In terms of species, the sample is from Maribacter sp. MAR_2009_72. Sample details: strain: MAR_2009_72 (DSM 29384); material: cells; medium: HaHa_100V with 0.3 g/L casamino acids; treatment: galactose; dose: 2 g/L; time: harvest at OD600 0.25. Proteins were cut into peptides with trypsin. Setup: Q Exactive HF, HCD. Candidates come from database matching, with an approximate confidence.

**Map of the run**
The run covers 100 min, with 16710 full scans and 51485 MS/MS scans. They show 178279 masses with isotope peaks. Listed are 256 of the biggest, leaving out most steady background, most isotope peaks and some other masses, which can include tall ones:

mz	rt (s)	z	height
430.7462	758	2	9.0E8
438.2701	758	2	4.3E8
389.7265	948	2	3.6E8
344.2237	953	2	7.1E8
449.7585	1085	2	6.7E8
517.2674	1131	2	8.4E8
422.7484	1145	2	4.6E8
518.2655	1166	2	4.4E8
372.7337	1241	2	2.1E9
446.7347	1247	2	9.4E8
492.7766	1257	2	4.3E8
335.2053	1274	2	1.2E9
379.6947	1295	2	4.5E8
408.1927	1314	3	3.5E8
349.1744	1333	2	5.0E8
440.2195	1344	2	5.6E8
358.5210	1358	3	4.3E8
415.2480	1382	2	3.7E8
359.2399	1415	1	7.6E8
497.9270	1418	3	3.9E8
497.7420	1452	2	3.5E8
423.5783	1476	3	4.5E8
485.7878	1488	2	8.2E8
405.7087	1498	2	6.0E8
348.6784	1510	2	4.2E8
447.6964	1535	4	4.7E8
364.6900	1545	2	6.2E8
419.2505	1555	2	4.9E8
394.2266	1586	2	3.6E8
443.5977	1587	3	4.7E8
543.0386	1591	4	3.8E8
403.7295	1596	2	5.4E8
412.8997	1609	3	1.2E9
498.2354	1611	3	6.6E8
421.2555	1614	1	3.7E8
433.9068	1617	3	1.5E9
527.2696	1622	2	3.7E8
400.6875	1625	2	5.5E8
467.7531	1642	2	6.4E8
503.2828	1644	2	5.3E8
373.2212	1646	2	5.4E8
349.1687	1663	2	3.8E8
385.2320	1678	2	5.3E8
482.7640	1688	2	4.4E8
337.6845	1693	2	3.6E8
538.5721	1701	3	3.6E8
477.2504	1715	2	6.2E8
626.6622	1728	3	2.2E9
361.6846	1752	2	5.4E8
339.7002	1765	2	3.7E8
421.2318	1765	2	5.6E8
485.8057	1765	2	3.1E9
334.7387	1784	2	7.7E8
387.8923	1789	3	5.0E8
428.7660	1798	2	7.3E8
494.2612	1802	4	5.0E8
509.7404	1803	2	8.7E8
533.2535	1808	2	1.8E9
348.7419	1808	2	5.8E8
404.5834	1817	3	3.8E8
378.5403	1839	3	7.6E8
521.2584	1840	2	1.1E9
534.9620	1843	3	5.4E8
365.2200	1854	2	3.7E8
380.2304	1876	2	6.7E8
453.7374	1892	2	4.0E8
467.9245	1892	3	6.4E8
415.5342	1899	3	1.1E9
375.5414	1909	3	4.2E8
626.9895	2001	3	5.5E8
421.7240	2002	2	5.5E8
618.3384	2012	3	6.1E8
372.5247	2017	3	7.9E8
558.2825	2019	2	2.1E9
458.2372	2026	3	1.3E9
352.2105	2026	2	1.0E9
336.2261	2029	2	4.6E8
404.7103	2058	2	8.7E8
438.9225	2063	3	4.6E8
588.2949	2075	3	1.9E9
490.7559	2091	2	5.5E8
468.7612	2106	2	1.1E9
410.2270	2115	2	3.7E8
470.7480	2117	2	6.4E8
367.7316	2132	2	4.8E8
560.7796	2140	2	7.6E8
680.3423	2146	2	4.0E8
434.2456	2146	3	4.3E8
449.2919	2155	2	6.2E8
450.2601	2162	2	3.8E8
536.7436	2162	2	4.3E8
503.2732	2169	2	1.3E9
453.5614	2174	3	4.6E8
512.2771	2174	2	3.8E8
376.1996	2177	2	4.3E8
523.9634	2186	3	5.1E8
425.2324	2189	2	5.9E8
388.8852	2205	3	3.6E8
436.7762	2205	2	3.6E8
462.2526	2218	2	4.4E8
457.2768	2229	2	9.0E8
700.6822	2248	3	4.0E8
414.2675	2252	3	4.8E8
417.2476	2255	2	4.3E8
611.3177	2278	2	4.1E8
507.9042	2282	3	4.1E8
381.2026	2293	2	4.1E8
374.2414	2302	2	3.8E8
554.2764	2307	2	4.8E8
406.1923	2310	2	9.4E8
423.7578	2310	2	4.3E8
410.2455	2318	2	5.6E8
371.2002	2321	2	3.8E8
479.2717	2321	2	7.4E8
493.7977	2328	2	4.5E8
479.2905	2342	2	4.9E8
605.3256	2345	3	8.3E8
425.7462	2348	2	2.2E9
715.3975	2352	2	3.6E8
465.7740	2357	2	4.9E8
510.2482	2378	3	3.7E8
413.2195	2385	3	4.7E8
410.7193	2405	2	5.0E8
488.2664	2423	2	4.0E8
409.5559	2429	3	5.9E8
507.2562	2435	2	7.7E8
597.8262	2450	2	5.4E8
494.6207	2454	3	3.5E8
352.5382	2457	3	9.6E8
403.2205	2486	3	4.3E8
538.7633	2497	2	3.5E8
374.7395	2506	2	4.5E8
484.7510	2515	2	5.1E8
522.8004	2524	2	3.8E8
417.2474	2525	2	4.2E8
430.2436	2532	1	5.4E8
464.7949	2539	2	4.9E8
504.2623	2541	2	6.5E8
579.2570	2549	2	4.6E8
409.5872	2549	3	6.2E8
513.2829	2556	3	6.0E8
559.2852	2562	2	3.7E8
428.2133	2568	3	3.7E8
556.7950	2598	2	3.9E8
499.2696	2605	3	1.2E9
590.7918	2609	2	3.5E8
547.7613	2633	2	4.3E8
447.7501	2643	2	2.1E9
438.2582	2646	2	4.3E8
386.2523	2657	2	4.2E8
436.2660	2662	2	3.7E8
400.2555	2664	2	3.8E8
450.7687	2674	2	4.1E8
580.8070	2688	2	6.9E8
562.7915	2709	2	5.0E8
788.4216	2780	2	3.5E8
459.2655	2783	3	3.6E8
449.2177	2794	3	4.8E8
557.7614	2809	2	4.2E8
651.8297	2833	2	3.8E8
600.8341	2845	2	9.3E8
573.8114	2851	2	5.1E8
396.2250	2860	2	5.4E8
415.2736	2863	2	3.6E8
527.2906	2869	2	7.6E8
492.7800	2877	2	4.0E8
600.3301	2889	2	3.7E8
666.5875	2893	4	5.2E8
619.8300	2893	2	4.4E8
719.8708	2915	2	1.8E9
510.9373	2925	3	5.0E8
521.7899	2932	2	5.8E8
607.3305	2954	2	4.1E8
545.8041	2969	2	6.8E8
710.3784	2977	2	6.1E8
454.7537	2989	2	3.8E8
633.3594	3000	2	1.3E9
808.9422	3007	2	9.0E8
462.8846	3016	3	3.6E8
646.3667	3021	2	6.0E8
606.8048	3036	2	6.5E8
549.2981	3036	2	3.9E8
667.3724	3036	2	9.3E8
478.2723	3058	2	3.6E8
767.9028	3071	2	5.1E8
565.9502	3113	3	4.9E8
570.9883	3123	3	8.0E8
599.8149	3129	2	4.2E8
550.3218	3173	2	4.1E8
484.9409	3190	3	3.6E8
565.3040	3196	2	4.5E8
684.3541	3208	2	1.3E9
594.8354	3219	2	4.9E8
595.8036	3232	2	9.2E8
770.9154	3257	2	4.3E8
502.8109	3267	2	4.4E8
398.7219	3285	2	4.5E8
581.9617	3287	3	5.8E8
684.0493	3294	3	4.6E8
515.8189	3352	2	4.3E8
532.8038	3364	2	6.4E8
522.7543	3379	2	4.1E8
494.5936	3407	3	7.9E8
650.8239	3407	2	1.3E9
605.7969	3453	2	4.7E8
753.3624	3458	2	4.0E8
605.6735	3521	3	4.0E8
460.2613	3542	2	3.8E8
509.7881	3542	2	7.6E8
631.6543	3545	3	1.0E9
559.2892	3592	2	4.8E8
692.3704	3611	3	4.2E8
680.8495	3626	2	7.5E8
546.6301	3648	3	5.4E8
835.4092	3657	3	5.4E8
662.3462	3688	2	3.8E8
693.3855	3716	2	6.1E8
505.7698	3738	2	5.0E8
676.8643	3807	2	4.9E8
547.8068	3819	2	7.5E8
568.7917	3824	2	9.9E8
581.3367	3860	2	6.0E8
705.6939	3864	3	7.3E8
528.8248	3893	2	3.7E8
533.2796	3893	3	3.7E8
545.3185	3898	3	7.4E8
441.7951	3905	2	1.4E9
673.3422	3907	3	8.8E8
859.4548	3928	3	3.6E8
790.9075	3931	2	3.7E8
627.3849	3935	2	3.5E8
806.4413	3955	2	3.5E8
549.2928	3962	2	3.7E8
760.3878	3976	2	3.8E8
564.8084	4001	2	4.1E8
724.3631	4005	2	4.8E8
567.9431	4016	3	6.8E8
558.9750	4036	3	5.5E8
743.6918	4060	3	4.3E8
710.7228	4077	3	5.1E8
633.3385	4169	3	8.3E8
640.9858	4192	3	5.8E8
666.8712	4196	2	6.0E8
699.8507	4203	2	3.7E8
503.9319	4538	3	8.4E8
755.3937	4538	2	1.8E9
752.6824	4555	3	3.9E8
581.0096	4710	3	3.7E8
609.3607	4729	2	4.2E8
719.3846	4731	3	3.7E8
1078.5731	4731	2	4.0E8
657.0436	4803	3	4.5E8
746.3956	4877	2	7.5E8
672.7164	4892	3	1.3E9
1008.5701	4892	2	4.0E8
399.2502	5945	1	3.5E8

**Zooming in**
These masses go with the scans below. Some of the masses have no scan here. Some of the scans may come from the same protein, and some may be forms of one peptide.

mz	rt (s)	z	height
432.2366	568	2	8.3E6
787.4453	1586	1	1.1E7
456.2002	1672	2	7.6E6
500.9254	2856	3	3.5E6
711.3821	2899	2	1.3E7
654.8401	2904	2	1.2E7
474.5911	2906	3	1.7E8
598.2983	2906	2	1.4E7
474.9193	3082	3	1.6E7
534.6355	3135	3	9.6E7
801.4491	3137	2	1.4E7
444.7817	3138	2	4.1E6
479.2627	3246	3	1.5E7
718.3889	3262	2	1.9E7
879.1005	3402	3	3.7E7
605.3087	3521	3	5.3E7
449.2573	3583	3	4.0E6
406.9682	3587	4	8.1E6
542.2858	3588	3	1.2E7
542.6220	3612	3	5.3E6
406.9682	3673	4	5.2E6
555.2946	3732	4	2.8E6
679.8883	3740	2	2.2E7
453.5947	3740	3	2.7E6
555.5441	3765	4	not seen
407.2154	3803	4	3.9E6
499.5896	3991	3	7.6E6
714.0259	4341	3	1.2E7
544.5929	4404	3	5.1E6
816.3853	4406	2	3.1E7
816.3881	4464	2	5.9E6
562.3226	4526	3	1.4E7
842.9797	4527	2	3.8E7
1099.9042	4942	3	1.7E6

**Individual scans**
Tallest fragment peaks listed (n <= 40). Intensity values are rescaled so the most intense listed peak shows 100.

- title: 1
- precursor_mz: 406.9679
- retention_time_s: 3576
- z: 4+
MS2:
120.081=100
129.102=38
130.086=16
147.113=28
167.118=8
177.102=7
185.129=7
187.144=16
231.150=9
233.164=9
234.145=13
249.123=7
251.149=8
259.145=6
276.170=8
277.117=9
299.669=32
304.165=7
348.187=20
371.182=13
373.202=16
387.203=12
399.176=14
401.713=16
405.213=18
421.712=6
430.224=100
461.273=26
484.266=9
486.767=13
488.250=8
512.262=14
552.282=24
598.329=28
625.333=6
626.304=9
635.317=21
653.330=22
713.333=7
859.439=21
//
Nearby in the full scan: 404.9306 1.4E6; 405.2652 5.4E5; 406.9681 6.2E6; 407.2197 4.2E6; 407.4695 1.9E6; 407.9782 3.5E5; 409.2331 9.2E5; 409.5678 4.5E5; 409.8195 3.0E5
Fragment annotation: 120.08 Imm-F | 430.22 y8++ | 129.10 y1-H2O | 299.67 y5++ | 598.33 y5 | 147.11 y1 | 461.27 y4 | 552.28 b4 | 653.33 b5 | 859.44 y8 | 635.32 b5-H2O | 348.19 y3 | 405.21 b3 | 130.09 y1-NH3 | 373.20 y6++ | 401.71 y7++ | 399.18 int. GGFH | 512.26 int. FHLN | 234.15 y2 | 486.77 y9++ | 387.20 b3-H2O | 277.12 int. FE | 251.15 int. HL | 276.17 b2 | 249.12 int. FT | 421.71 y8-NH3++ | 625.33 a5 | 259.15 b2-NH3
Matches:
1. KFEFTIGGFHLNSK (confidence 0.99)

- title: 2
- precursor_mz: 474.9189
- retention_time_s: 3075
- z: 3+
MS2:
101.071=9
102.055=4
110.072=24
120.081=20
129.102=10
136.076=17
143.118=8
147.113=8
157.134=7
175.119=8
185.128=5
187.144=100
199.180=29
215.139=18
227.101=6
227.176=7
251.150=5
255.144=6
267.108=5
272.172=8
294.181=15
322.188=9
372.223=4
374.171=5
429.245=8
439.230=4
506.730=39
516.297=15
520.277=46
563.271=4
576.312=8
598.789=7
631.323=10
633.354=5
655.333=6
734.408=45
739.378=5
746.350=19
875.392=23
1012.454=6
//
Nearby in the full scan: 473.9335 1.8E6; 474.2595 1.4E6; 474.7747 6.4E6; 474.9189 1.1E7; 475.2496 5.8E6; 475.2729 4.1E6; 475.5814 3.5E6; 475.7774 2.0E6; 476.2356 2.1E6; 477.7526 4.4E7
Fragment annotation: 506.73 y8++ | 199.18 a2 | 110.07 Imm-H | 875.39 y7 | 746.35 y6 | 516.30 y4 | 631.32 y5 | 322.19 int. ALH | 175.12 y1 | 272.17 y2 | 598.79 y10++ | 227.18 b2 | 1012.45 y8 | 655.33 y11++ | 255.14 y2-NH3 | 102.06 Imm-E | 563.27 y9++
Matches:
1. LLALHEN(deam)DLMPR (confidence 0.99)

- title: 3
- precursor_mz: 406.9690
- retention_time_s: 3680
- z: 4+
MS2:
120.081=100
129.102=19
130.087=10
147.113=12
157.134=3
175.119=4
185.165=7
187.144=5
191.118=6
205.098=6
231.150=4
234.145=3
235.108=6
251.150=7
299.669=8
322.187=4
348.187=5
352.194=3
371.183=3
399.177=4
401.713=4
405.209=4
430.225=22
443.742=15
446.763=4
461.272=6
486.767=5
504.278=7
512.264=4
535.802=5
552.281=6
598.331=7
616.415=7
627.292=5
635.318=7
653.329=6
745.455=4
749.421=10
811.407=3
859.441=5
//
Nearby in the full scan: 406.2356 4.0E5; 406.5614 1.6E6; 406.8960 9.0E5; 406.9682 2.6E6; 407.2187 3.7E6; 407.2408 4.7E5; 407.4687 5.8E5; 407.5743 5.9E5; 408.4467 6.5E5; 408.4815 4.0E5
Same precursor as scan 1, but 2 min later. Shared peaks include scan 1's y3, y4, y5, y5++, y7++, y8, y8++ and y9++.
Fragment annotation: 120.08 Imm-F | 430.23 y8++ | 129.10 y1-H2O | 147.11 y1 | 130.09 y1-NH3 | 299.67 y5++ | 598.33 y5 | 635.32 b5-H2O | 251.15 int. HL | 461.27 y4 | 205.10 int. GF | 552.28 b4 | 653.33 b5 | 348.19 y3 | 859.44 y8 | 486.77 y9++ | 512.26 int. FHLN | 401.71 y7++ | 405.21 b3 | 399.18 int. GGFH | 234.15 y2
Matches:
1. KFEFTIGGFHLNSK (confidence 0.99)

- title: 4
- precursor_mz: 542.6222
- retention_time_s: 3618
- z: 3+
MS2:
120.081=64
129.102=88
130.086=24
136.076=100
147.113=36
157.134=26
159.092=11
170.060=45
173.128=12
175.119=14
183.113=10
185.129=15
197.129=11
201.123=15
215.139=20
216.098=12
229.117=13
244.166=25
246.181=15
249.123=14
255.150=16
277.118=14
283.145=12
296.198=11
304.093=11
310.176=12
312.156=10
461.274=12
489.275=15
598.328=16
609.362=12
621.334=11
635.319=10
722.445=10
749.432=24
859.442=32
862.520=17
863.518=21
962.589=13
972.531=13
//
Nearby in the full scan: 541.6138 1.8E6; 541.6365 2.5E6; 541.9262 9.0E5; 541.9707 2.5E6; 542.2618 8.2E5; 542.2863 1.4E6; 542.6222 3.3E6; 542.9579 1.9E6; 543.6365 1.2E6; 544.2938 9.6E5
Fragment annotation: 129.10 y1-H2O | 120.08 Imm-F | 147.11 y1 | 859.44 y8 | 130.09 y1-NH3 | 598.33 y5 | 972.53 y9 | 461.27 y4 | 635.32 b5-H2O
Matches:
1. KFEFTIGGFHLNSK isolated at M+1 (confidence 0.90)

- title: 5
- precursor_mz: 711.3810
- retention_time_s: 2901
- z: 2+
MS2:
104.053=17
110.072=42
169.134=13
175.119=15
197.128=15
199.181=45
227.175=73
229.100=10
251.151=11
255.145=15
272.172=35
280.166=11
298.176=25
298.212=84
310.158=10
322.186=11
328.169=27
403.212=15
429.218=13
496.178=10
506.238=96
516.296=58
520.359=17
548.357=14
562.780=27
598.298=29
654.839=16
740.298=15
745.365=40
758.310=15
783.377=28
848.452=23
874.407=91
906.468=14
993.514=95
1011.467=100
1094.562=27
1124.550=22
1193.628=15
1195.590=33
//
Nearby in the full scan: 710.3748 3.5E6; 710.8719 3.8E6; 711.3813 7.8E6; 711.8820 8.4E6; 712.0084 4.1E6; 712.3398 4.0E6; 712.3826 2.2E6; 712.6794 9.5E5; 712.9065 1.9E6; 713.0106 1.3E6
Relative to scan 2, this peptide measures about 0.99 Da lighter. The peaks in common include that scan's b2, y1, y2 and y4. Shifted by that mass, divided by the ion's charge: scan 2's y6 to 745.37, y7 to 874.41, y8 to 1011.47, y8++ to 506.24, y9++ to 562.78.
Fragment annotation: 1011.47 y8 | 506.24 y8++ | 874.41 y7 | 298.21 b3 | 227.18 b2 | 516.30 y4 | 199.18 a2 | 110.07 Imm-H | 745.37 y6 | 272.17 y2 | 1195.59 y10 | 598.30 y10++ | 562.78 y9++ | 1124.55 y9 | 104.05 Imm-M | 520.36 a5 | 654.84 y11++ | 403.21 y3 | 255.15 y2-NH3 | 175.12 y1 | 548.36 b5 | 906.47 b8 | 251.15 int. LH | 322.19 int. ALH | 496.18 int. HEND | 229.10 int. MP
Matches:
1. LLALHENDLMPR (confidence 0.99)

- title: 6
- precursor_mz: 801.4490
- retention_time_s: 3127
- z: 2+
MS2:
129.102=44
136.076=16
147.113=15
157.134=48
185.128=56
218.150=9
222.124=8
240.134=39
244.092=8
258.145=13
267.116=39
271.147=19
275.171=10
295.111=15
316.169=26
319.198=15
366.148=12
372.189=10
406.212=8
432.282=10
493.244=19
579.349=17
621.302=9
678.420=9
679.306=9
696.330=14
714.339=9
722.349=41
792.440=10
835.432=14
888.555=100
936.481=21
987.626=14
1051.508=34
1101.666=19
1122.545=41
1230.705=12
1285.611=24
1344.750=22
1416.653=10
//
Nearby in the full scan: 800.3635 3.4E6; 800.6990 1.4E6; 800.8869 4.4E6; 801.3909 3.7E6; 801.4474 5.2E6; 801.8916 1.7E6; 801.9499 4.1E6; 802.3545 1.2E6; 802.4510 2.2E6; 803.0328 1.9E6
Fragment annotation: 888.56 y8 | 129.10 y1-H2O | 240.13 b2-H2O | 1344.75 y12 | 1101.67 y10 | 579.35 y5 | 319.20 y3 | 147.11 y1 | 696.33 b6-H2O | 987.63 y9 | 258.15 b2 | 1230.71 y11 | 432.28 y4 | 372.19 b3 | 792.44 prec-H2O++ | 218.15 y2 | 714.34 b6 | 678.42 y6
Matches:
1. EKNENVPIVFLTAK (confidence 0.99)
Further peaks fit a co-eluting peptide: AIMYADTITQSMQK (2+, m/z 800.89): 185.13 b2 | 275.17 y2 | 316.17 b3 | 406.21 y3 | 493.24 y4 | 621.30 y5 | 722.35 y6 | 835.43 y7 | 936.48 y8 | 1051.51 y9 | 1122.55 y10 | 1285.61 y11 | 1416.65 y12

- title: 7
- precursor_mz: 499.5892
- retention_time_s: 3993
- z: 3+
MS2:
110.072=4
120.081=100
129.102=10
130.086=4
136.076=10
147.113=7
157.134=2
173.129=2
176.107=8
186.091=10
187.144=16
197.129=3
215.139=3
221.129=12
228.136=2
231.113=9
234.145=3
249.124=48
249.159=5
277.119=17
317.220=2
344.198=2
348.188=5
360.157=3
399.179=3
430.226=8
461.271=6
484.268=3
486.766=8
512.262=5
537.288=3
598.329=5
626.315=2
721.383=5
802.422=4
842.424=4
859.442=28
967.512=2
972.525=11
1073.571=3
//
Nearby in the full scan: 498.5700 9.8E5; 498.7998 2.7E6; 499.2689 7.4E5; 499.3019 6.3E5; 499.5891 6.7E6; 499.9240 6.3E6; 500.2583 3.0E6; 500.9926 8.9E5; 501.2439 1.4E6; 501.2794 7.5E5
Compared with scan 1, the neutral mass is about 128.10 Da lighter. Shared peaks include scan 1's y1, y2, y3, y4, y5, y8, y8++ and y9++. Moved by the same mass: that scan's b3 to 277.12 (b2 here).
Fragment annotation: 120.08 Imm-F | 249.12 a2 | 859.44 y8 | 277.12 b2 | 187.14 int. TI-CO | 972.53 y9 | 129.10 y1-H2O | 430.23 y8++ | 486.77 y9++ | 147.11 y1 | 461.27 y4 | 512.26 int. FHLN | 598.33 y5 | 348.19 y3 | 802.42 y7 | 130.09 y1-NH3 | 110.07 Imm-H | 842.42 y8-NH3 | 1073.57 y10 | 537.29 y10++ | 197.13 int. TI-H2O | 215.14 int. TI | 234.15 y2 | 399.18 int. GGFH | 228.14 int. LN
Matches:
1. FEFTIGGFHLNSK (confidence 0.99)

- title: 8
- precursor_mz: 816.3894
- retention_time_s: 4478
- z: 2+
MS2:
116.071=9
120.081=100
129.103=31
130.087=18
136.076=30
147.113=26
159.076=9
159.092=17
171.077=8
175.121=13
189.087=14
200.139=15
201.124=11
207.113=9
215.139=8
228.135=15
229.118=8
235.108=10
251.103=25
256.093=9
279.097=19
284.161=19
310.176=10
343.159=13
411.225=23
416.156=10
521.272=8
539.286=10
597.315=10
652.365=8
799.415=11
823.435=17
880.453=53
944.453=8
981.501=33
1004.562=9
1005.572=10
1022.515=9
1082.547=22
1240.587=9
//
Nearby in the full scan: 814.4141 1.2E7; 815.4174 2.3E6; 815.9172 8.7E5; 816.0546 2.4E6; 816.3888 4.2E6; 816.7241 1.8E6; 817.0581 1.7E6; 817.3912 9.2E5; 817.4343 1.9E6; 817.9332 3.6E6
Fragment annotation: 120.08 Imm-F | 129.10 y1-H2O | 136.08 Imm-Y | 147.11 y1 | 251.10 a2 | 279.10 b2 | 130.09 y1-NH3 | 200.14 y2-H2O | 201.12 y2-NH3 | 1022.52 y9 | 1240.59 y11
Matches:
1. DYLSMNDFDVTLAK (confidence 0.90)

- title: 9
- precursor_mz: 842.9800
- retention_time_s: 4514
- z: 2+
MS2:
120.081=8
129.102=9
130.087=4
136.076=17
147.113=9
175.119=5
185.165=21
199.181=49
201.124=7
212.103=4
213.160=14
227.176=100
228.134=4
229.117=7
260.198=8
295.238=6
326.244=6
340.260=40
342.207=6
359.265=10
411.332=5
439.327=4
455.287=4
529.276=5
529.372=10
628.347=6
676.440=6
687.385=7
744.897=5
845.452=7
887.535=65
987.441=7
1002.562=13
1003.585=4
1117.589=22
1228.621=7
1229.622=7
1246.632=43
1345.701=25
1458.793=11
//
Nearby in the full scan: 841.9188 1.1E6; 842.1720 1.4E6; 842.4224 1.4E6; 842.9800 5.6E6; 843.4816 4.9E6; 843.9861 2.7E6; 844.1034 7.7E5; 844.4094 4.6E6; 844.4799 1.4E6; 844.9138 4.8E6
Fragment annotation: 227.18 b2 | 887.54 y8 | 199.18 a2 | 1246.63 y11 | 340.26 b3 | 1345.70 y12 | 1117.59 y10 | 185.17 int. LV-CO | 213.16 int. LV | 1002.56 y9 | 1458.79 y13 | 359.27 y3 | 529.37 y5 | 147.11 y1 | 129.10 y1-H2O | 260.20 y2 | 120.08 Imm-F | 1229.62 y11-H2O M+1 | 1228.62 y11-H2O | 201.12 int. VE-CO | 229.12 int. VE | 628.35 int. PNFGIV | 676.44 y6 | 326.24 int. LLV | 529.28 int. PNFGI | 411.33 a4 | 212.10 int. PN | 455.29 int. LLVE | 439.33 b4 | 130.09 y1-NH3
Matches:
1. ILLVEDDPNFGIVLK (confidence 0.99)

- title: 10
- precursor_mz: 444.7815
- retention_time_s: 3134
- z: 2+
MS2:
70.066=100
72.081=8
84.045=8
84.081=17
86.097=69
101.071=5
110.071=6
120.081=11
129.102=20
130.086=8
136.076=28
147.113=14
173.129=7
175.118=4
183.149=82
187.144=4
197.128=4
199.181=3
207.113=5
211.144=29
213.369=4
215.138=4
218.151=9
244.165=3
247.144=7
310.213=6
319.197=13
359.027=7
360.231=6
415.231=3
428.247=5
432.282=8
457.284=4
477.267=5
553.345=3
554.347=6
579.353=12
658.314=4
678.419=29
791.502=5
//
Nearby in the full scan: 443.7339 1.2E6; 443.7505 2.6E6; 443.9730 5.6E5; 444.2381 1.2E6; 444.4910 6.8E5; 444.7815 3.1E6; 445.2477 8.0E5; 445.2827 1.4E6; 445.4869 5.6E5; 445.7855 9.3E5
Relative to scan 6, the neutral mass is about 713.33 Da lighter. The two peak together, so the shorter may have broken off the longer in the ion source. Recurring here: scan 6's y1, y2, y3, y4, y5 and y6.
Fragment annotation: 70.07 Imm-P | 183.15 a2 | 86.10 Imm-L/I | 678.42 y6 | 211.14 b2 | 129.10 y1-H2O | 84.08 Imm-K-NH3 | 147.11 y1 | 319.20 y3 | 579.35 y5 | 120.08 Imm-F | 218.15 y2 | 72.08 Imm-V | 432.28 y4 | 130.09 y1-NH3 | 247.14 int. VF | 360.23 int. IVF | 310.21 b3 | 791.50 y7 | 215.14 int. LT | 187.14 int. LT-CO | 457.28 b4 | 197.13 int. LT-H2O
Matches:
1. PIVFLTAK (confidence 0.99)

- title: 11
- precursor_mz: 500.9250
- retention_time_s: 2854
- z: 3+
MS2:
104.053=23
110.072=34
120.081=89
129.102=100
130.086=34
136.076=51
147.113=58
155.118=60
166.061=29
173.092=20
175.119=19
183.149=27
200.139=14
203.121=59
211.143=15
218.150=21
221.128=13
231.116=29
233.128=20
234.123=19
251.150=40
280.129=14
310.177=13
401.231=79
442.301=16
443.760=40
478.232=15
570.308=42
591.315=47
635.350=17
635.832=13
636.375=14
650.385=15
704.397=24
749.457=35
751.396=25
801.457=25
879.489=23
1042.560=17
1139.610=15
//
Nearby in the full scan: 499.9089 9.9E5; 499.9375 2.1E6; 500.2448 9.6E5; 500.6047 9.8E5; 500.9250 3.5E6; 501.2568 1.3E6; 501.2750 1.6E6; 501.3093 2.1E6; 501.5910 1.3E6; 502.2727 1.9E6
Fragment annotation: 129.10 y1-H2O | 120.08 Imm-F | 203.12 a2 | 147.11 y1 | 136.08 Imm-Y | 570.31 y10++ | 130.09 y1-NH3 | 231.12 b2 | 751.40 y7 | 879.49 y8 | 104.05 Imm-M | 218.15 y2 | 1042.56 y9 | 1139.61 y10 | 636.38 y6 | 200.14 y2-H2O | 310.18 y6-NH3++ | 635.83 y11++
Matches:
1. VMMPYKDGFTLAK (confidence 0.99)

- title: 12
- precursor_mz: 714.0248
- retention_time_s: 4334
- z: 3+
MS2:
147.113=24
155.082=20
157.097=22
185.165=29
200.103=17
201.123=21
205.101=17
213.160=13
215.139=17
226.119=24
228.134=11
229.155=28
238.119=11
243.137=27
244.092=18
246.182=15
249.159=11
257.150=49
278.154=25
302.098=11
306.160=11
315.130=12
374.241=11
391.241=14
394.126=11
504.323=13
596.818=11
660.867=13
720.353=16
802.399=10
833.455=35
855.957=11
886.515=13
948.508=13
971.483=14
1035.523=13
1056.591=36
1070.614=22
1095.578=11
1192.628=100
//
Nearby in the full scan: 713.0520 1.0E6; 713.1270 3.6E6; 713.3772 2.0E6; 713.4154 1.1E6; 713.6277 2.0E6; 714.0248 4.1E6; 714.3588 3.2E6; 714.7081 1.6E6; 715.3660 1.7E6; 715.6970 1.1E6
Fragment annotation: nothing assigned
Matches: no peptide assigned

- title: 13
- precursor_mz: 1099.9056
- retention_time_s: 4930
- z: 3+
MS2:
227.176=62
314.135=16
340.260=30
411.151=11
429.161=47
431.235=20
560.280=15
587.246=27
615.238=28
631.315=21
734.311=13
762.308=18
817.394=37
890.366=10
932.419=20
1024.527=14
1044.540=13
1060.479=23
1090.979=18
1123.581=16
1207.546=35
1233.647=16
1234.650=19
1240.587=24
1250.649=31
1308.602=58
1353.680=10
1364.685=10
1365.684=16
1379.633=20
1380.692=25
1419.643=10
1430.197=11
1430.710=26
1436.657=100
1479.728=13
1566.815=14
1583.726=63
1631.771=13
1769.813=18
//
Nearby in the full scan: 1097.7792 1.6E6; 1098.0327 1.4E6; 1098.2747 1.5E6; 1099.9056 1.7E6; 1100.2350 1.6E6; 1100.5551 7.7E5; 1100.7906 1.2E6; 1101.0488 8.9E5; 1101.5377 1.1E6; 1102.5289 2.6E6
Fragment annotation: 227.18 b2 | 1250.65 y22++ | 340.26 b3 | 1430.71 y25++ M+1 | 1240.59 y11 | 1365.68 y24++ | 1631.77 y14 | 1479.73 y26++ | 1430.20 y25++ | 1353.68 y12
Matches:
1. ILLVEDDPNFGIVLKDYLSMNDFDVTLAK (confidence 0.90)

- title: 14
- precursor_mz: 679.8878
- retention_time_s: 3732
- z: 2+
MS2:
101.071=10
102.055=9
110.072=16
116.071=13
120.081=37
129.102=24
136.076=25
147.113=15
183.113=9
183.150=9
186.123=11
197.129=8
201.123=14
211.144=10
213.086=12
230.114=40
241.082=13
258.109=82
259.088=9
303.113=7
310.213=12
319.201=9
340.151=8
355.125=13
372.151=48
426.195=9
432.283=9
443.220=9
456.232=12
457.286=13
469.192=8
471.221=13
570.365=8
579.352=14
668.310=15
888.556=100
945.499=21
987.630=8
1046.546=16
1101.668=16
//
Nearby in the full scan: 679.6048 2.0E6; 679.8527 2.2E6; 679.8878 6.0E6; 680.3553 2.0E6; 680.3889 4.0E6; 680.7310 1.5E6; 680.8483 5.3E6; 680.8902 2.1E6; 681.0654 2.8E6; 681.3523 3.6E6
Against scan 6, the neutral mass is about 243.12 Da lighter. Shared peaks include scan 6's y1, y3, y4, y5, y8, y9 and y10. Moved by the same mass: scan 6's b6 to 471.22 (b4 here).
Fragment annotation: 888.56 y8 | 258.11 b2 | 372.15 b3 | 230.11 a2 | 120.08 Imm-F | 129.10 y1-H2O | 1101.67 y10 | 147.11 y1 | 579.35 y5 | 201.12 y2-NH3 | 471.22 b4 | 241.08 b2-NH3 | 355.13 b3-NH3 | 310.21 int. VPI | 211.14 int. PI | 319.20 y3 | 183.15 int. PI-CO | 432.28 y4 | 197.13 int. VP | 570.37 int. PIVFL | 987.63 y9
Matches:
1. NE(me)NVPIVFLTAK (confidence 0.90)

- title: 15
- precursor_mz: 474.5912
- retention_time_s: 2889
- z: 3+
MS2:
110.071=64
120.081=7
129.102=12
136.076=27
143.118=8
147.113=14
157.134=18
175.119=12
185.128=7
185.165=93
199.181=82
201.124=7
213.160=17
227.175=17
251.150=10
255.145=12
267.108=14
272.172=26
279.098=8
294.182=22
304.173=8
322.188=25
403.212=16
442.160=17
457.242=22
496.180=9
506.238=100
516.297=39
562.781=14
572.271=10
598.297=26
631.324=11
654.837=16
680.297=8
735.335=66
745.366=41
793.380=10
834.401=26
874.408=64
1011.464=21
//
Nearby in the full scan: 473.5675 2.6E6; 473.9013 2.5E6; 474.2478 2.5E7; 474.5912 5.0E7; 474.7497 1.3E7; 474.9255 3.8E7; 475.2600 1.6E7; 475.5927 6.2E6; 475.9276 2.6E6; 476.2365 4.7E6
The same neutral mass as scan 5, at another charge and at about the same time. The peaks in common include scan 5's y4, y6, y7, y8, y8++, y9++, y10++ and y11++.
Fragment annotation: 506.24 y8++ | 199.18 a2 | 874.41 y7 | 110.07 Imm-H | 745.37 y6 | 516.30 y4 | 272.17 y2 | 598.30 y10++ | 322.19 int. ALH | 1011.46 y8 | 157.13 int. LA-CO | 227.18 b2 | 654.84 y11++ | 403.21 y3 | 562.78 y9++ | 267.11 int. HE | 255.15 y2-NH3 | 175.12 y1 | 631.32 y5 | 251.15 int. LH | 496.18 int. HEND | 185.13 int. LA
Matches:
1. LLALHENDLMPR (confidence 0.99)

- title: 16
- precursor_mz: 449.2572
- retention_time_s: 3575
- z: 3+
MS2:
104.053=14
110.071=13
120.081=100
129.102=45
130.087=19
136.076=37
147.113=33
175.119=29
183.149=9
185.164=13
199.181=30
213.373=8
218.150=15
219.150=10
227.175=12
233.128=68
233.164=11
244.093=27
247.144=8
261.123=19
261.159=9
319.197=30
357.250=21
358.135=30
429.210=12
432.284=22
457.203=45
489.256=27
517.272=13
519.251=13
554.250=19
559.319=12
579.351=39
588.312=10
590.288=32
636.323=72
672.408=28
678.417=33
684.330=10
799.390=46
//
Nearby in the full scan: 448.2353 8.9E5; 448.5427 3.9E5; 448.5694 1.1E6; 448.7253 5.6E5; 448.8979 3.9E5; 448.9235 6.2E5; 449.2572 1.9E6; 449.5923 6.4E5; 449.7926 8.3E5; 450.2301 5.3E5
Fragment annotation: 120.08 Imm-F | 457.20 b4 | 129.10 y1-H2O | 579.35 y5 | 678.42 y6 | 147.11 y1 | 358.14 b3 | 319.20 y3 | 244.09 b2 | 432.28 y4 | 130.09 y1-NH3 | 218.15 y2 | 429.21 a4
Matches:
1. NENVPIVFLTAK isolated at M+1 (confidence 0.99)

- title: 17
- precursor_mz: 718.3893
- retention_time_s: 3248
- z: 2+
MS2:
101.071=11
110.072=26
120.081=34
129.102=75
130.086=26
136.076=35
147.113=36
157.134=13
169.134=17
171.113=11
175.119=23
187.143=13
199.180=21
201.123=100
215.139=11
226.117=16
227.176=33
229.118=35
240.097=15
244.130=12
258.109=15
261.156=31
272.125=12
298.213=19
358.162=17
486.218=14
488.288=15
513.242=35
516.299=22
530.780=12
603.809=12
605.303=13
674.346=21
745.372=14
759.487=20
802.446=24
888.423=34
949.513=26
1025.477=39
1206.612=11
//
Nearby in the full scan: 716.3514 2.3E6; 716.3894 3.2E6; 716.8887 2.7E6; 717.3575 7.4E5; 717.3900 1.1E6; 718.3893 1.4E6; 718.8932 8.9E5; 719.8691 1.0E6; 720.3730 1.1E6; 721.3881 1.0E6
Against scan 15, the neutral mass is about 14.01 Da heavier. Recurring here: that scan's b2, y1, y4 and y6. Moved by the same mass, divided by the ion's charge: that scan's y7 to 888.42, y8 to 1025.48, y8++ to 513.24, y10++ to 605.30.
Fragment annotation: 1025.48 y8 | 513.24 y8++ | 888.42 y7 | 227.18 b2 | 110.07 Imm-H | 175.12 y1 | 516.30 y4 | 199.18 a2 | 298.21 b3 | 486.22 int. E(me)NDL | 745.37 y6 | 605.30 y10++
Matches:
1. LLALHE(me)NDLMPR (confidence 0.90)

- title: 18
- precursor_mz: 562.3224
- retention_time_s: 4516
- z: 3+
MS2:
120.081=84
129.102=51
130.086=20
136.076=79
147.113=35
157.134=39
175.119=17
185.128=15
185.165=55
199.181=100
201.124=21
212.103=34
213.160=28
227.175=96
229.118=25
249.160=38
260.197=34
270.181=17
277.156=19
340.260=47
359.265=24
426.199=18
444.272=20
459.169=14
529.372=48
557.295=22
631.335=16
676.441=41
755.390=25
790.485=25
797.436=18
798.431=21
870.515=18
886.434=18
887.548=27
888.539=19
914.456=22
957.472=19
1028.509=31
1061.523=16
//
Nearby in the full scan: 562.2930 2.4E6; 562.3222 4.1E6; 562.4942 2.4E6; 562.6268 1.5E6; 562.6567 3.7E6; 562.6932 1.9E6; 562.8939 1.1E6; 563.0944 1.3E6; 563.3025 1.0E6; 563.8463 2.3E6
Same neutral mass as scan 9, at another charge and at about the same time. The peaks in common include that scan's b2, b3, y1, y2, y3, y5 and y6.
Fragment annotation: 199.18 a2 | 227.18 b2 | 120.08 Imm-F | 185.17 int. LV-CO | 129.10 y1-H2O | 529.37 y5 | 340.26 b3 | 676.44 y6 | 147.11 y1 | 260.20 y2 | 212.10 int. PN | 213.16 int. LV | 790.49 y7 | 229.12 int. VE | 359.27 y3 | 798.43 b7 | 201.12 int. VE-CO | 130.09 y1-NH3 | 444.27 y8++ | 870.52 y8-NH3 | 270.18 int. GIV | 459.17 int. VEDD
Matches:
1. ILLVEDDPNFGIVLK (confidence 0.99)

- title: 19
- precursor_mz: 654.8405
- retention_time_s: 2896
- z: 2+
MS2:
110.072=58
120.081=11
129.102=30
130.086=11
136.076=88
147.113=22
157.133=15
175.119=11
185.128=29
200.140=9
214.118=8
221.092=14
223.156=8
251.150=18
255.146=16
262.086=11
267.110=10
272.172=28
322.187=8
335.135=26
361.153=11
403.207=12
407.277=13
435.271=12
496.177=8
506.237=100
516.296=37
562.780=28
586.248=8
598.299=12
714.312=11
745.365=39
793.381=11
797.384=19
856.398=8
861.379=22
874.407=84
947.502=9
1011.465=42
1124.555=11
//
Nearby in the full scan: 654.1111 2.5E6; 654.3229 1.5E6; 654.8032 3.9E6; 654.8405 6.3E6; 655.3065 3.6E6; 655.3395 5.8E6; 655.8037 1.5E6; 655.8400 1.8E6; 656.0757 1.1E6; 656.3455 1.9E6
Compared with scan 5, the neutral mass is about 113.08 Da lighter. Shared peaks include that scan's y4, y6, y7, y8, y8++, y9, y9++ and y10++. Moved by the same mass: scan 5's b3 to 185.13 (b2 here), b5 to 435.27 (b4 here), b8 to 793.38 (b7 here).
Fragment annotation: 506.24 y8++ | 874.41 y7 | 110.07 Imm-H | 1011.47 y8 | 745.37 y6 | 516.30 y4 | 185.13 b2 | 272.17 y2 | 562.78 y9++ | 251.15 int. LH | 255.15 y2-NH3 | 157.13 a2 | 407.28 a4 | 598.30 y10++ | 435.27 b4 | 403.21 y3 | 1124.56 y9 | 793.38 b7 | 175.12 y1 | 267.11 int. HE | 856.40 y7-H2O | 223.16 int. LH-CO | 322.19 int. ALH | 496.18 int. HEND
Matches:
1. LALHENDLMPR (confidence 0.99)

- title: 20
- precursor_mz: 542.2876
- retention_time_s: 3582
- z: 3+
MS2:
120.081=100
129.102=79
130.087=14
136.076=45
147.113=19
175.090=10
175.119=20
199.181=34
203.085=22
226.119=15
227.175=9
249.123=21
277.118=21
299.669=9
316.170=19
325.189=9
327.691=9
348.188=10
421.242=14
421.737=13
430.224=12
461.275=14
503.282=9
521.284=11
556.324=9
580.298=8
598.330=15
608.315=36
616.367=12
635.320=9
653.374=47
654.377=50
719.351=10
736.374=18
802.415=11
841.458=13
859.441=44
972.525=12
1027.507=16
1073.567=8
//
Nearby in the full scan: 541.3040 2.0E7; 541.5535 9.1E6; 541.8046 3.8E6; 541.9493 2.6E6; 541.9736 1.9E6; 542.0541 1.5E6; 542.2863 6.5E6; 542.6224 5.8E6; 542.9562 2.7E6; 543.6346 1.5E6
The same neutral mass as scan 1, at another charge and at about the same time. Recurring here: that scan's y1, y3, y4, y5, y5++, y8 and y8++.
Fragment annotation: 120.08 Imm-F | 129.10 y1-H2O | 859.44 y8 | 147.11 y1 | 598.33 y5 | 461.28 y4 | 130.09 y1-NH3 | 972.53 y9 | 430.22 y8++ | 802.42 y7 | 348.19 y3 | 635.32 b5-H2O | 299.67 y5++ | 1073.57 y10
Matches:
1. KFEFTIGGFHLNSK (confidence 0.99)

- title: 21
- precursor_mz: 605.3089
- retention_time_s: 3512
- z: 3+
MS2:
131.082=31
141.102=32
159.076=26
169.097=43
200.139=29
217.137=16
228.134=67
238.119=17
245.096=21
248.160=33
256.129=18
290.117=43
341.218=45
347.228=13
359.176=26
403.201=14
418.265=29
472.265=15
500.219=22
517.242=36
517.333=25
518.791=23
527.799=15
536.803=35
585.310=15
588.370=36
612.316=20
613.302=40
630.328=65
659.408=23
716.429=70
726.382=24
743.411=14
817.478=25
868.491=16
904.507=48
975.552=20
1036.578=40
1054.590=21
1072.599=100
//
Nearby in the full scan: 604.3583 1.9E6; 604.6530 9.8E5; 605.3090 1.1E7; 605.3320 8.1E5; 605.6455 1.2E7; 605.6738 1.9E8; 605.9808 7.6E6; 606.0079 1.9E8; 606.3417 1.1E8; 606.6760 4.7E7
Fragment annotation: nothing assigned
Matches:
1. VDDTVEILNIHGEGFR (confidence 0.40)
2. none of these (confidence 0.60)
Further peaks fit a co-eluting peptide: SAMLNIIPASTGAAVAVTK (3+, m/z 605.67): 159.08 b2 | 248.16 y2 | 290.12 b3 | 347.23 y3 | 403.20 b4 | 418.27 y4 | 517.24 b5 | 517.33 y5 | 588.37 y6 | 630.33 b6 | 659.41 y7 | 716.43 y8 | 743.41 b7 | 817.48 y9 | 904.51 y10 | 975.55 y11 | 1072.60 y12

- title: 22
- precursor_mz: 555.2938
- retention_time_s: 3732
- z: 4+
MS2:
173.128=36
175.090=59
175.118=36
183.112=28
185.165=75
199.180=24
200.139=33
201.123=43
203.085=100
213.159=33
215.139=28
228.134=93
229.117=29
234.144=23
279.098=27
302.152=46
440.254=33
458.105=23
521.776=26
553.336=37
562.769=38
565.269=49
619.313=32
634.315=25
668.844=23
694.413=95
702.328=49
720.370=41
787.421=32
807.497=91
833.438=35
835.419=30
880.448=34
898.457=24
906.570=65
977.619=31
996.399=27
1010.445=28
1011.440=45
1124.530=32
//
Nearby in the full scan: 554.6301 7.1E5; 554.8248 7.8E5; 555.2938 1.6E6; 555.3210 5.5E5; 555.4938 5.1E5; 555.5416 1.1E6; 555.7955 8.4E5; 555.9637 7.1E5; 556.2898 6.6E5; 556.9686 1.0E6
Fragment annotation: 565.27 y5 | 702.33 y6 | 175.12 y1 | 835.42 b7 | 521.78 y9++ | 634.32 y11-NH3++ | 898.46 y16-H2O++
Matches:
1. YLKVDDTVEILNIHGEGFR (confidence 0.90)

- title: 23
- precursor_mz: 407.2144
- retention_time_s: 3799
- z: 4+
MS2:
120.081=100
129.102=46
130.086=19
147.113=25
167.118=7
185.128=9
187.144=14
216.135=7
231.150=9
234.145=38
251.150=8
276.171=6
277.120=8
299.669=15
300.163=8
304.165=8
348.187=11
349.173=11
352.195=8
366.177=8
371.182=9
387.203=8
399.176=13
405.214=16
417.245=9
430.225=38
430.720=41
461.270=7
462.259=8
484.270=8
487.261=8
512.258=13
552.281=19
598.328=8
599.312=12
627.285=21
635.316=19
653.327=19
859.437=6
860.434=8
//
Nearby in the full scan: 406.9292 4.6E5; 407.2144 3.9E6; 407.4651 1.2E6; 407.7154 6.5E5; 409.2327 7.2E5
Compared with scan 3, this peptide measures about 0.98 Da heavier. The peaks in common include scan 3's b3, b4, b5, y1 and y2. Shifted by that mass, divided by the ion's charge: that scan's y3 to 349.17, y4 to 462.26, y5 to 599.31, y5++ to 300.16, y8 to 860.43.
Fragment annotation: 120.08 Imm-F | 129.10 y1-H2O | 430.72 y8++ | 234.15 y2 | 147.11 y1 | 552.28 b4 | 653.33 b5 | 635.32 b5-H2O | 130.09 y1-NH3 | 405.21 b3 | 399.18 int. GGFH | 599.31 y5 | 349.17 y3 | 300.16 y5++ | 387.20 b3-H2O | 462.26 y4 | 251.15 int. HL | 487.26 y9++ | 277.12 int. FE | 860.43 y8 | 366.18 int. HLN(deam) | 216.14 y2-H2O | 276.17 b2
Matches:
1. KFEFTIGGFHLN(deam)SK (confidence 0.98)

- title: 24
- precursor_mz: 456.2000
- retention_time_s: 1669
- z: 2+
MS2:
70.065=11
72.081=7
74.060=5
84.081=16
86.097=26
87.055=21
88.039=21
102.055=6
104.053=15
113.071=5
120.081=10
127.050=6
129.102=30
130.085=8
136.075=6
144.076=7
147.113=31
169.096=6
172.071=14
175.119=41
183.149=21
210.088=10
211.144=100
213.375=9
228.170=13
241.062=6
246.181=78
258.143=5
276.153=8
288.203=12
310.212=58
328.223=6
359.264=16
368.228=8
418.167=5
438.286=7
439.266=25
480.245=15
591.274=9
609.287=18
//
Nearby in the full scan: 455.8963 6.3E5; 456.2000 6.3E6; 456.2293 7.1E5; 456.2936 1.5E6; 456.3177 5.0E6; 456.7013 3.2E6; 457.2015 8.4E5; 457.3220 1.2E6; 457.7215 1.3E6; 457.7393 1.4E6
Fragment annotation: 147.11 y1 | 129.10 y1-H2O | 87.06 a1 | 609.29 y5 | 84.08 Imm-K-NH3 | 104.05 Imm-M | 480.25 y4 | 172.07 b2 | 120.08 Imm-F | 591.27 y5-H2O | 130.09 y1-NH3 | 276.15 y2 | 144.08 a2 | 102.06 Imm-E | 258.14 y2-H2O
Matches:
1. NGMEGFEK (confidence 0.99)

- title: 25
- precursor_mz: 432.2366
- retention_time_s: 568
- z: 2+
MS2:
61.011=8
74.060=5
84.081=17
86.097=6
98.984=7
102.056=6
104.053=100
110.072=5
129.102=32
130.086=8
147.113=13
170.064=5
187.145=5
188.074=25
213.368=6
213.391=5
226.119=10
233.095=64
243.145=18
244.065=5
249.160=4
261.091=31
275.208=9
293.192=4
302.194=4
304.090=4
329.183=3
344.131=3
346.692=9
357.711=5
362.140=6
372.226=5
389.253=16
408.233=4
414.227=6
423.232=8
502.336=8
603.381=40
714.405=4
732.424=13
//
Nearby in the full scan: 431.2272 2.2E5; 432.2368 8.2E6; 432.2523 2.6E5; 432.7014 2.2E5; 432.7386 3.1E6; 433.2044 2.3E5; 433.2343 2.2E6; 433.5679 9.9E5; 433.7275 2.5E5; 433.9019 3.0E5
Fragment annotation: 104.05 Imm-M | 233.10 a2 | 603.38 y5 | 129.10 y1-H2O | 261.09 b2 | 243.15 int. NK | 84.08 Imm-K-NH3 | 389.25 y3 | 732.42 y6 | 147.11 y1 | 275.21 y2 | 502.34 y4 | 423.23 prec-H2O++ | 130.09 y1-NH3 | 86.10 Imm-L/I | 362.14 b3 | 102.06 Imm-E | 74.06 Imm-T | 372.23 y3-NH3 | 357.71 y6-H2O++ | 302.19 y5++ | 714.41 y6-H2O | 293.19 y5-H2O++ | 344.13 b3-H2O | 329.18 int. TIN
Matches:
1. METINKK (confidence 0.99)

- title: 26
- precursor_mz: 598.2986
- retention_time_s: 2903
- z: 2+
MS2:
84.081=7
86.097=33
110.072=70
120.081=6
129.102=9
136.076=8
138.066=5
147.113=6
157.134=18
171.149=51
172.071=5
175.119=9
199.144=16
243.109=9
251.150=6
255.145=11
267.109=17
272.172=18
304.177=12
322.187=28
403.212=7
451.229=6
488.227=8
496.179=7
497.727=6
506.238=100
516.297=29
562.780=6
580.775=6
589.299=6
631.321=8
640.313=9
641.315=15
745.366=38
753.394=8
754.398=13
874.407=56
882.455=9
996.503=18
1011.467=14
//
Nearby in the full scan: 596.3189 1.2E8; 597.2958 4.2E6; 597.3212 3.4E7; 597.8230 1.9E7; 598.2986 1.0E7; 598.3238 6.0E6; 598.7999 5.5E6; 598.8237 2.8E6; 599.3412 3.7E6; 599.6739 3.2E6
Compared with scan 19, this peptide measures about 113.08 Da lighter. The two peak together, so the shorter may have broken off the longer in the ion source. Shared peaks include scan 19's y2, y3, y4, y6, y7, y8, y8++ and y9++. Moved by the same mass: scan 19's b4 to 322.19 (b3 here).
Fragment annotation: 506.24 y8++ | 110.07 Imm-H | 874.41 y7 | 745.37 y6 | 86.10 Imm-L/I | 516.30 y4 | 322.19 b3 | 157.13 a2 | 272.17 y2 | 267.11 int. HE | 1011.47 y8 | 304.18 b3-H2O | 255.15 y2-NH3 | 175.12 y1 | 631.32 y5 | 496.18 int. HEND | 403.21 y3 | 251.15 int. LH | 562.78 y9++ | 451.23 b4 | 497.73 y8-NH3++
Matches:
1. ALHENDLMPR (confidence 0.99)

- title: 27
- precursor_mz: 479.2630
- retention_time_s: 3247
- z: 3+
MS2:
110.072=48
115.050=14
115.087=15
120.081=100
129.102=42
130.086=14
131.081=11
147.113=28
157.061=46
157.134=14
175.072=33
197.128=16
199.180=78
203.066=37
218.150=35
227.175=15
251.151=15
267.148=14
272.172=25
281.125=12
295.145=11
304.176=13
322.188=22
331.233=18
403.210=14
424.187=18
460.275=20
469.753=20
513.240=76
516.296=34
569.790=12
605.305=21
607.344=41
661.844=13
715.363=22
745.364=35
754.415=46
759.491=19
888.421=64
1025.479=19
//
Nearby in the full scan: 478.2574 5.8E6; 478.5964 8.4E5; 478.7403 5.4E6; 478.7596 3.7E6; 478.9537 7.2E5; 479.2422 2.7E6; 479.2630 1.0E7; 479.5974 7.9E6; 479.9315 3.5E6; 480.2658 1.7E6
Same neutral mass as scan 17, in a different charge state and at about the same time. The peaks in common include scan 17's b2, y4, y6, y7, y8, y8++ and y10++.
Fragment annotation: 199.18 a2 | 513.24 y8++ | 888.42 y7 | 110.07 Imm-H | 745.36 y6 | 516.30 y4 | 272.17 y2 | 322.19 int. ALH | 605.31 y10++ | 1025.48 y8 | 227.18 b2 | 403.21 y3 | 661.84 y11++ | 569.79 y9++
Matches:
1. LLALHE(me)NDLMPR (confidence 0.90)

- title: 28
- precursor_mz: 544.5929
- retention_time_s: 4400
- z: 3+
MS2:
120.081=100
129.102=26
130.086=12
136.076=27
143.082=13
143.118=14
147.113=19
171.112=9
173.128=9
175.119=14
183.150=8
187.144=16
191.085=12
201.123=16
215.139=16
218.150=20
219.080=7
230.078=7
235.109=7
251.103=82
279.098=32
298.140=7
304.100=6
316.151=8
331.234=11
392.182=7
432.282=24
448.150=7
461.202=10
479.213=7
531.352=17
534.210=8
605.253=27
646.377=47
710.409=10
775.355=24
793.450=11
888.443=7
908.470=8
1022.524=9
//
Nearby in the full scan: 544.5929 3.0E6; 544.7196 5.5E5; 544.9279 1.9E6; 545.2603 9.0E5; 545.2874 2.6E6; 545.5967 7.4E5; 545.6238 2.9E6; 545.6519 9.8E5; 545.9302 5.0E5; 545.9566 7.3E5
The same neutral mass as scan 8, at another charge. The peaks in common include scan 8's b2, y1 and y9.
Fragment annotation: 120.08 Imm-F | 251.10 a2 | 646.38 y6 | 279.10 b2 | 136.08 Imm-Y | 129.10 y1-H2O | 432.28 y4 | 218.15 y2 | 147.11 y1 | 531.35 y5 | 201.12 y2-NH3 | 187.14 int. TL-CO | 215.14 int. TL | 191.09 int. SM-CO | 130.09 y1-NH3 | 331.23 y3 | 793.45 y7 | 461.20 b4-H2O | 1022.52 y9 | 908.47 y8 | 316.15 int. DVT | 230.08 int. ND | 219.08 int. SM | 392.18 b3 | 298.14 int. DVT-H2O | 479.21 b4 | 448.15 int. SMND
Matches:
1. DYLSMNDFDVTLAK (confidence 0.99)

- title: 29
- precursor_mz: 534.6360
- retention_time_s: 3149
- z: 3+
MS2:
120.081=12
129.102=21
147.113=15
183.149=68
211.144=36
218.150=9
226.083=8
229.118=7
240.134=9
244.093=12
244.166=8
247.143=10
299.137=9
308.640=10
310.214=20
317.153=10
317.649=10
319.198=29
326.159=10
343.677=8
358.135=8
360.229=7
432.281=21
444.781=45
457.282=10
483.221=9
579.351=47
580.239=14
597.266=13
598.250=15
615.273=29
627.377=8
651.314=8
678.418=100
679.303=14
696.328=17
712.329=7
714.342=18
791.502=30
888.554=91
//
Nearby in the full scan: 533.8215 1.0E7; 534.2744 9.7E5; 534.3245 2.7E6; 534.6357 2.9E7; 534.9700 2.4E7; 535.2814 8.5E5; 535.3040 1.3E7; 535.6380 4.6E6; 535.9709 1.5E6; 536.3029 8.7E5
The same neutral mass as scan 6, in a different charge state and at about the same time. Recurring here: that scan's b6, y1, y2, y3, y4, y5, y6 and y8.
Fragment annotation: 678.42 y6 | 888.55 y8 | 183.15 int. PI-CO | 579.35 y5 | 444.78 y8++ | 211.14 int. PI | 791.50 y7 | 615.27 b5 | 319.20 y3 | 432.28 y4 | 129.10 y1-H2O | 310.21 int. VPI | 714.34 b6 | 696.33 b6-H2O | 147.11 y1 | 598.25 b5-NH3 | 597.27 b5-H2O | 244.09 int. NE | 120.08 Imm-F | 457.28 int. PIVF | 247.14 int. VF | 299.14 b5-H2O++ | 483.22 b4-H2O | 218.15 y2 | 240.13 b2-H2O | 358.14 int. NEN | 226.08 int. NE-H2O | 360.23 int. IVF
Matches:
1. EKNENVPIVFLTAK (confidence 0.99)

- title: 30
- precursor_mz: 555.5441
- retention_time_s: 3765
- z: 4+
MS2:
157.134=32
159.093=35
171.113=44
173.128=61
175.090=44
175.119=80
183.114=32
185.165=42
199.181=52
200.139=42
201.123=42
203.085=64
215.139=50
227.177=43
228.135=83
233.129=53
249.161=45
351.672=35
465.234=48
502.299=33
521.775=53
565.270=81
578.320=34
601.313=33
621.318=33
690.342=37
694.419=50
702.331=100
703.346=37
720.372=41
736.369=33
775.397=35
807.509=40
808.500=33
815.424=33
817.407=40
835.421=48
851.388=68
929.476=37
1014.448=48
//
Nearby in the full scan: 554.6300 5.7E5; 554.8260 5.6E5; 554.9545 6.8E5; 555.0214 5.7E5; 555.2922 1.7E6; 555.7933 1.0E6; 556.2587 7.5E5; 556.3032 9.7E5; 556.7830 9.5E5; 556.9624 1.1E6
Fragment annotation: 702.33 y6 | 565.27 y5 | 175.12 y1 | 521.78 y9++ | 835.42 b7 | 465.23 y8++ | 249.16 a2 | 817.41 b7-H2O | 929.48 y8 | 351.67 y6++ | 578.32 y10++ | 815.42 y7
Matches:
1. YLKVDDTVEILNIHGEGFR isolated at M+1 (confidence 0.90)

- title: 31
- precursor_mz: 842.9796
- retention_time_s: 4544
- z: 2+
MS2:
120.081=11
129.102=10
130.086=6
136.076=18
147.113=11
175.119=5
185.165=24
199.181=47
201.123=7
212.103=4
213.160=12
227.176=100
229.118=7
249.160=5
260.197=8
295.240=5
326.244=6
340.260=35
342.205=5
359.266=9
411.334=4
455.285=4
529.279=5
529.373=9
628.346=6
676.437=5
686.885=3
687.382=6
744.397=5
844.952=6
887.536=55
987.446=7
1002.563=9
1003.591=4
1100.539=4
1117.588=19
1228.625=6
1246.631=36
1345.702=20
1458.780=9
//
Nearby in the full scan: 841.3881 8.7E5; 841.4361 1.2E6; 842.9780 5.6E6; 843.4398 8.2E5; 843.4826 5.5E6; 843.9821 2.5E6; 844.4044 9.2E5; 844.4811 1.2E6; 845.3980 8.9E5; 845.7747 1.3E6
The same neutral mass as scan 18, at another charge and at about the same time. The peaks in common include that scan's b2, b3, y1, y2, y3, y5 and y6.
Fragment annotation: 227.18 b2 | 887.54 y8 | 199.18 a2 | 1246.63 y11 | 340.26 b3 | 185.17 int. LV-CO | 1345.70 y12 | 1117.59 y10 | 213.16 int. LV | 147.11 y1 | 120.08 Imm-F | 129.10 y1-H2O | 1002.56 y9 | 529.37 y5 | 1458.78 y13 | 359.27 y3 | 260.20 y2 | 229.12 int. VE | 201.12 int. VE-CO | 1228.63 y11-H2O | 130.09 y1-NH3 | 628.35 int. PNFGIV | 326.24 int. LLV | 529.28 int. PNFGI | 676.44 y6 | 342.21 int. LVE | 212.10 int. PN | 455.29 int. LLVE
Matches:
1. ILLVEDDPNFGIVLK (confidence 0.99)

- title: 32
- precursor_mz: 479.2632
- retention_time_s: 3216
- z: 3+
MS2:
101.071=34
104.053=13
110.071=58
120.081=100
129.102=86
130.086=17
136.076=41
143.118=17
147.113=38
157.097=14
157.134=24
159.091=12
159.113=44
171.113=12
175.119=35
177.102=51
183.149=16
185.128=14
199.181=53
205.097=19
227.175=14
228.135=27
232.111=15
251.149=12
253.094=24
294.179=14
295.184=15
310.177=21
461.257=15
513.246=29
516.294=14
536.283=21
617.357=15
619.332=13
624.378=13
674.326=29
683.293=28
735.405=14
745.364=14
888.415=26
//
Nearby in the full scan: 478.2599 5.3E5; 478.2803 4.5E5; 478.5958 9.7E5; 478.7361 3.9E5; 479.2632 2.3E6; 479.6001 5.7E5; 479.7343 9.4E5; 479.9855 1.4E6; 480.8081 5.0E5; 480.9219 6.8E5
Fragment annotation: nothing assigned
Matches: unidentified

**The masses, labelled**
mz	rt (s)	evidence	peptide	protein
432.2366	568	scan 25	METINKK	DNA-binding response regulator, OmpR family, contains REC and winged-helix (WHTH) domain (A0A1H4T1C9)
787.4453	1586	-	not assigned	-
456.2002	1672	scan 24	NGMEGFEK	DNA-binding response regulator, OmpR family, contains REC and winged-helix (WHTH) domain (A0A1H4T1C9)
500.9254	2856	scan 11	VMMPYKDGFTLAK	DNA-binding response regulator, OmpR family, contains REC and winged-helix (WHTH) domain (A0A1H4T1C9)
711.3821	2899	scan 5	LLALHENDLMPR	DNA-binding response regulator, OmpR family, contains REC and winged-helix (WHTH) domain (A0A1H4T1C9)
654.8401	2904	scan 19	LALHENDLMPR	DNA-binding response regulator, OmpR family, contains REC and winged-helix (WHTH) domain (A0A1H4T1C9)
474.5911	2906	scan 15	LLALHENDLMPR	DNA-binding response regulator, OmpR family, contains REC and winged-helix (WHTH) domain (A0A1H4T1C9)
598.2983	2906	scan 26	ALHENDLMPR	DNA-binding response regulator, OmpR family, contains REC and winged-helix (WHTH) domain (A0A1H4T1C9)
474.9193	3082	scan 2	LLALHEN(deam)DLMPR	DNA-binding response regulator, OmpR family, contains REC and winged-helix (WHTH) domain (A0A1H4T1C9)
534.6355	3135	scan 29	EKNENVPIVFLTAK	DNA-binding response regulator, OmpR family, contains REC and winged-helix (WHTH) domain (A0A1H4T1C9)
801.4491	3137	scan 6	EKNENVPIVFLTAK	DNA-binding response regulator, OmpR family, contains REC and winged-helix (WHTH) domain (A0A1H4T1C9)
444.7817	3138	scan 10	PIVFLTAK	DNA-binding response regulator, OmpR family, contains REC and winged-helix (WHTH) domain (A0A1H4T1C9)
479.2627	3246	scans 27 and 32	LLALHE(me)NDLMPR	DNA-binding response regulator, OmpR family, contains REC and winged-helix (WHTH) domain (A0A1H4T1C9)
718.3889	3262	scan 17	LLALHE(me)NDLMPR	DNA-binding response regulator, OmpR family, contains REC and winged-helix (WHTH) domain (A0A1H4T1C9)
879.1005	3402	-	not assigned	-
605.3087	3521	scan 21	VDDTVEILNIHGEGFR (only a guess)	DNA-binding response regulator, OmpR family, contains REC and winged-helix (WHTH) domain (A0A1H4T1C9), if the peptide is right
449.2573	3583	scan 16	NENVPIVFLTAK isolated at M+1	DNA-binding response regulator, OmpR family, contains REC and winged-helix (WHTH) domain (A0A1H4T1C9)
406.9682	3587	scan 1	KFEFTIGGFHLNSK	DNA-binding response regulator, OmpR family, contains REC and winged-helix (WHTH) domain (A0A1H4T1C9)
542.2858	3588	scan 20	KFEFTIGGFHLNSK	DNA-binding response regulator, OmpR family, contains REC and winged-helix (WHTH) domain (A0A1H4T1C9)
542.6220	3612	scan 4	KFEFTIGGFHLNSK isolated at M+1	DNA-binding response regulator, OmpR family, contains REC and winged-helix (WHTH) domain (A0A1H4T1C9)
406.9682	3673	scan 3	KFEFTIGGFHLNSK	DNA-binding response regulator, OmpR family, contains REC and winged-helix (WHTH) domain (A0A1H4T1C9)
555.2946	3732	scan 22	YLKVDDTVEILNIHGEGFR	DNA-binding response regulator, OmpR family, contains REC and winged-helix (WHTH) domain (A0A1H4T1C9)
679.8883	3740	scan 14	NE(me)NVPIVFLTAK	DNA-binding response regulator, OmpR family, contains REC and winged-helix (WHTH) domain (A0A1H4T1C9)
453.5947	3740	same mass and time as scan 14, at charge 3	NE(me)NVPIVFLTAK	DNA-binding response regulator, OmpR family, contains REC and winged-helix (WHTH) domain (A0A1H4T1C9)
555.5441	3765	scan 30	YLKVDDTVEILNIHGEGFR isolated at M+1	DNA-binding response regulator, OmpR family, contains REC and winged-helix (WHTH) domain (A0A1H4T1C9)
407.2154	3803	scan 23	KFEFTIGGFHLN(deam)SK	DNA-binding response regulator, OmpR family, contains REC and winged-helix (WHTH) domain (A0A1H4T1C9)
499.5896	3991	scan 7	FEFTIGGFHLNSK	DNA-binding response regulator, OmpR family, contains REC and winged-helix (WHTH) domain (A0A1H4T1C9)
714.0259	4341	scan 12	not assigned	-
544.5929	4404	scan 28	DYLSMNDFDVTLAK	DNA-binding response regulator, OmpR family, contains REC and winged-helix (WHTH) domain (A0A1H4T1C9)
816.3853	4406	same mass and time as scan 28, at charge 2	DYLSMNDFDVTLAK	DNA-binding response regulator, OmpR family, contains REC and winged-helix (WHTH) domain (A0A1H4T1C9)
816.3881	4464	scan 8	DYLSMNDFDVTLAK	DNA-binding response regulator, OmpR family, contains REC and winged-helix (WHTH) domain (A0A1H4T1C9)
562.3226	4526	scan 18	ILLVEDDPNFGIVLK	DNA-binding response regulator, OmpR family, contains REC and winged-helix (WHTH) domain (A0A1H4T1C9)
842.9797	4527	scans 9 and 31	ILLVEDDPNFGIVLK	DNA-binding response regulator, OmpR family, contains REC and winged-helix (WHTH) domain (A0A1H4T1C9)
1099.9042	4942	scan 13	ILLVEDDPNFGIVLKDYLSMNDFDVTLAK	DNA-binding response regulator, OmpR family, contains REC and winged-helix (WHTH) domain (A0A1H4T1C9)

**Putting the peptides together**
- Scans 1, 2, 3, 4, 5, 6, 7, 8, 9, 10, 11, 13, 14, 15, 16, 17, 18, 19, 20, 22, 23, 24, 25, 26, 27, 28, 29, 30 and 31: 15 peptides of DNA-binding response regulator, OmpR family, contains REC and winged-helix (WHTH) domain (SAMN05192540_3334, A0A1H4T1C9, Maribacter dokdonensis). These scans cover residues 1-44, 57-69, 73-86, 134-147, 171-182 and 211-229 of its 237 residues. Scan 21 may belong here too.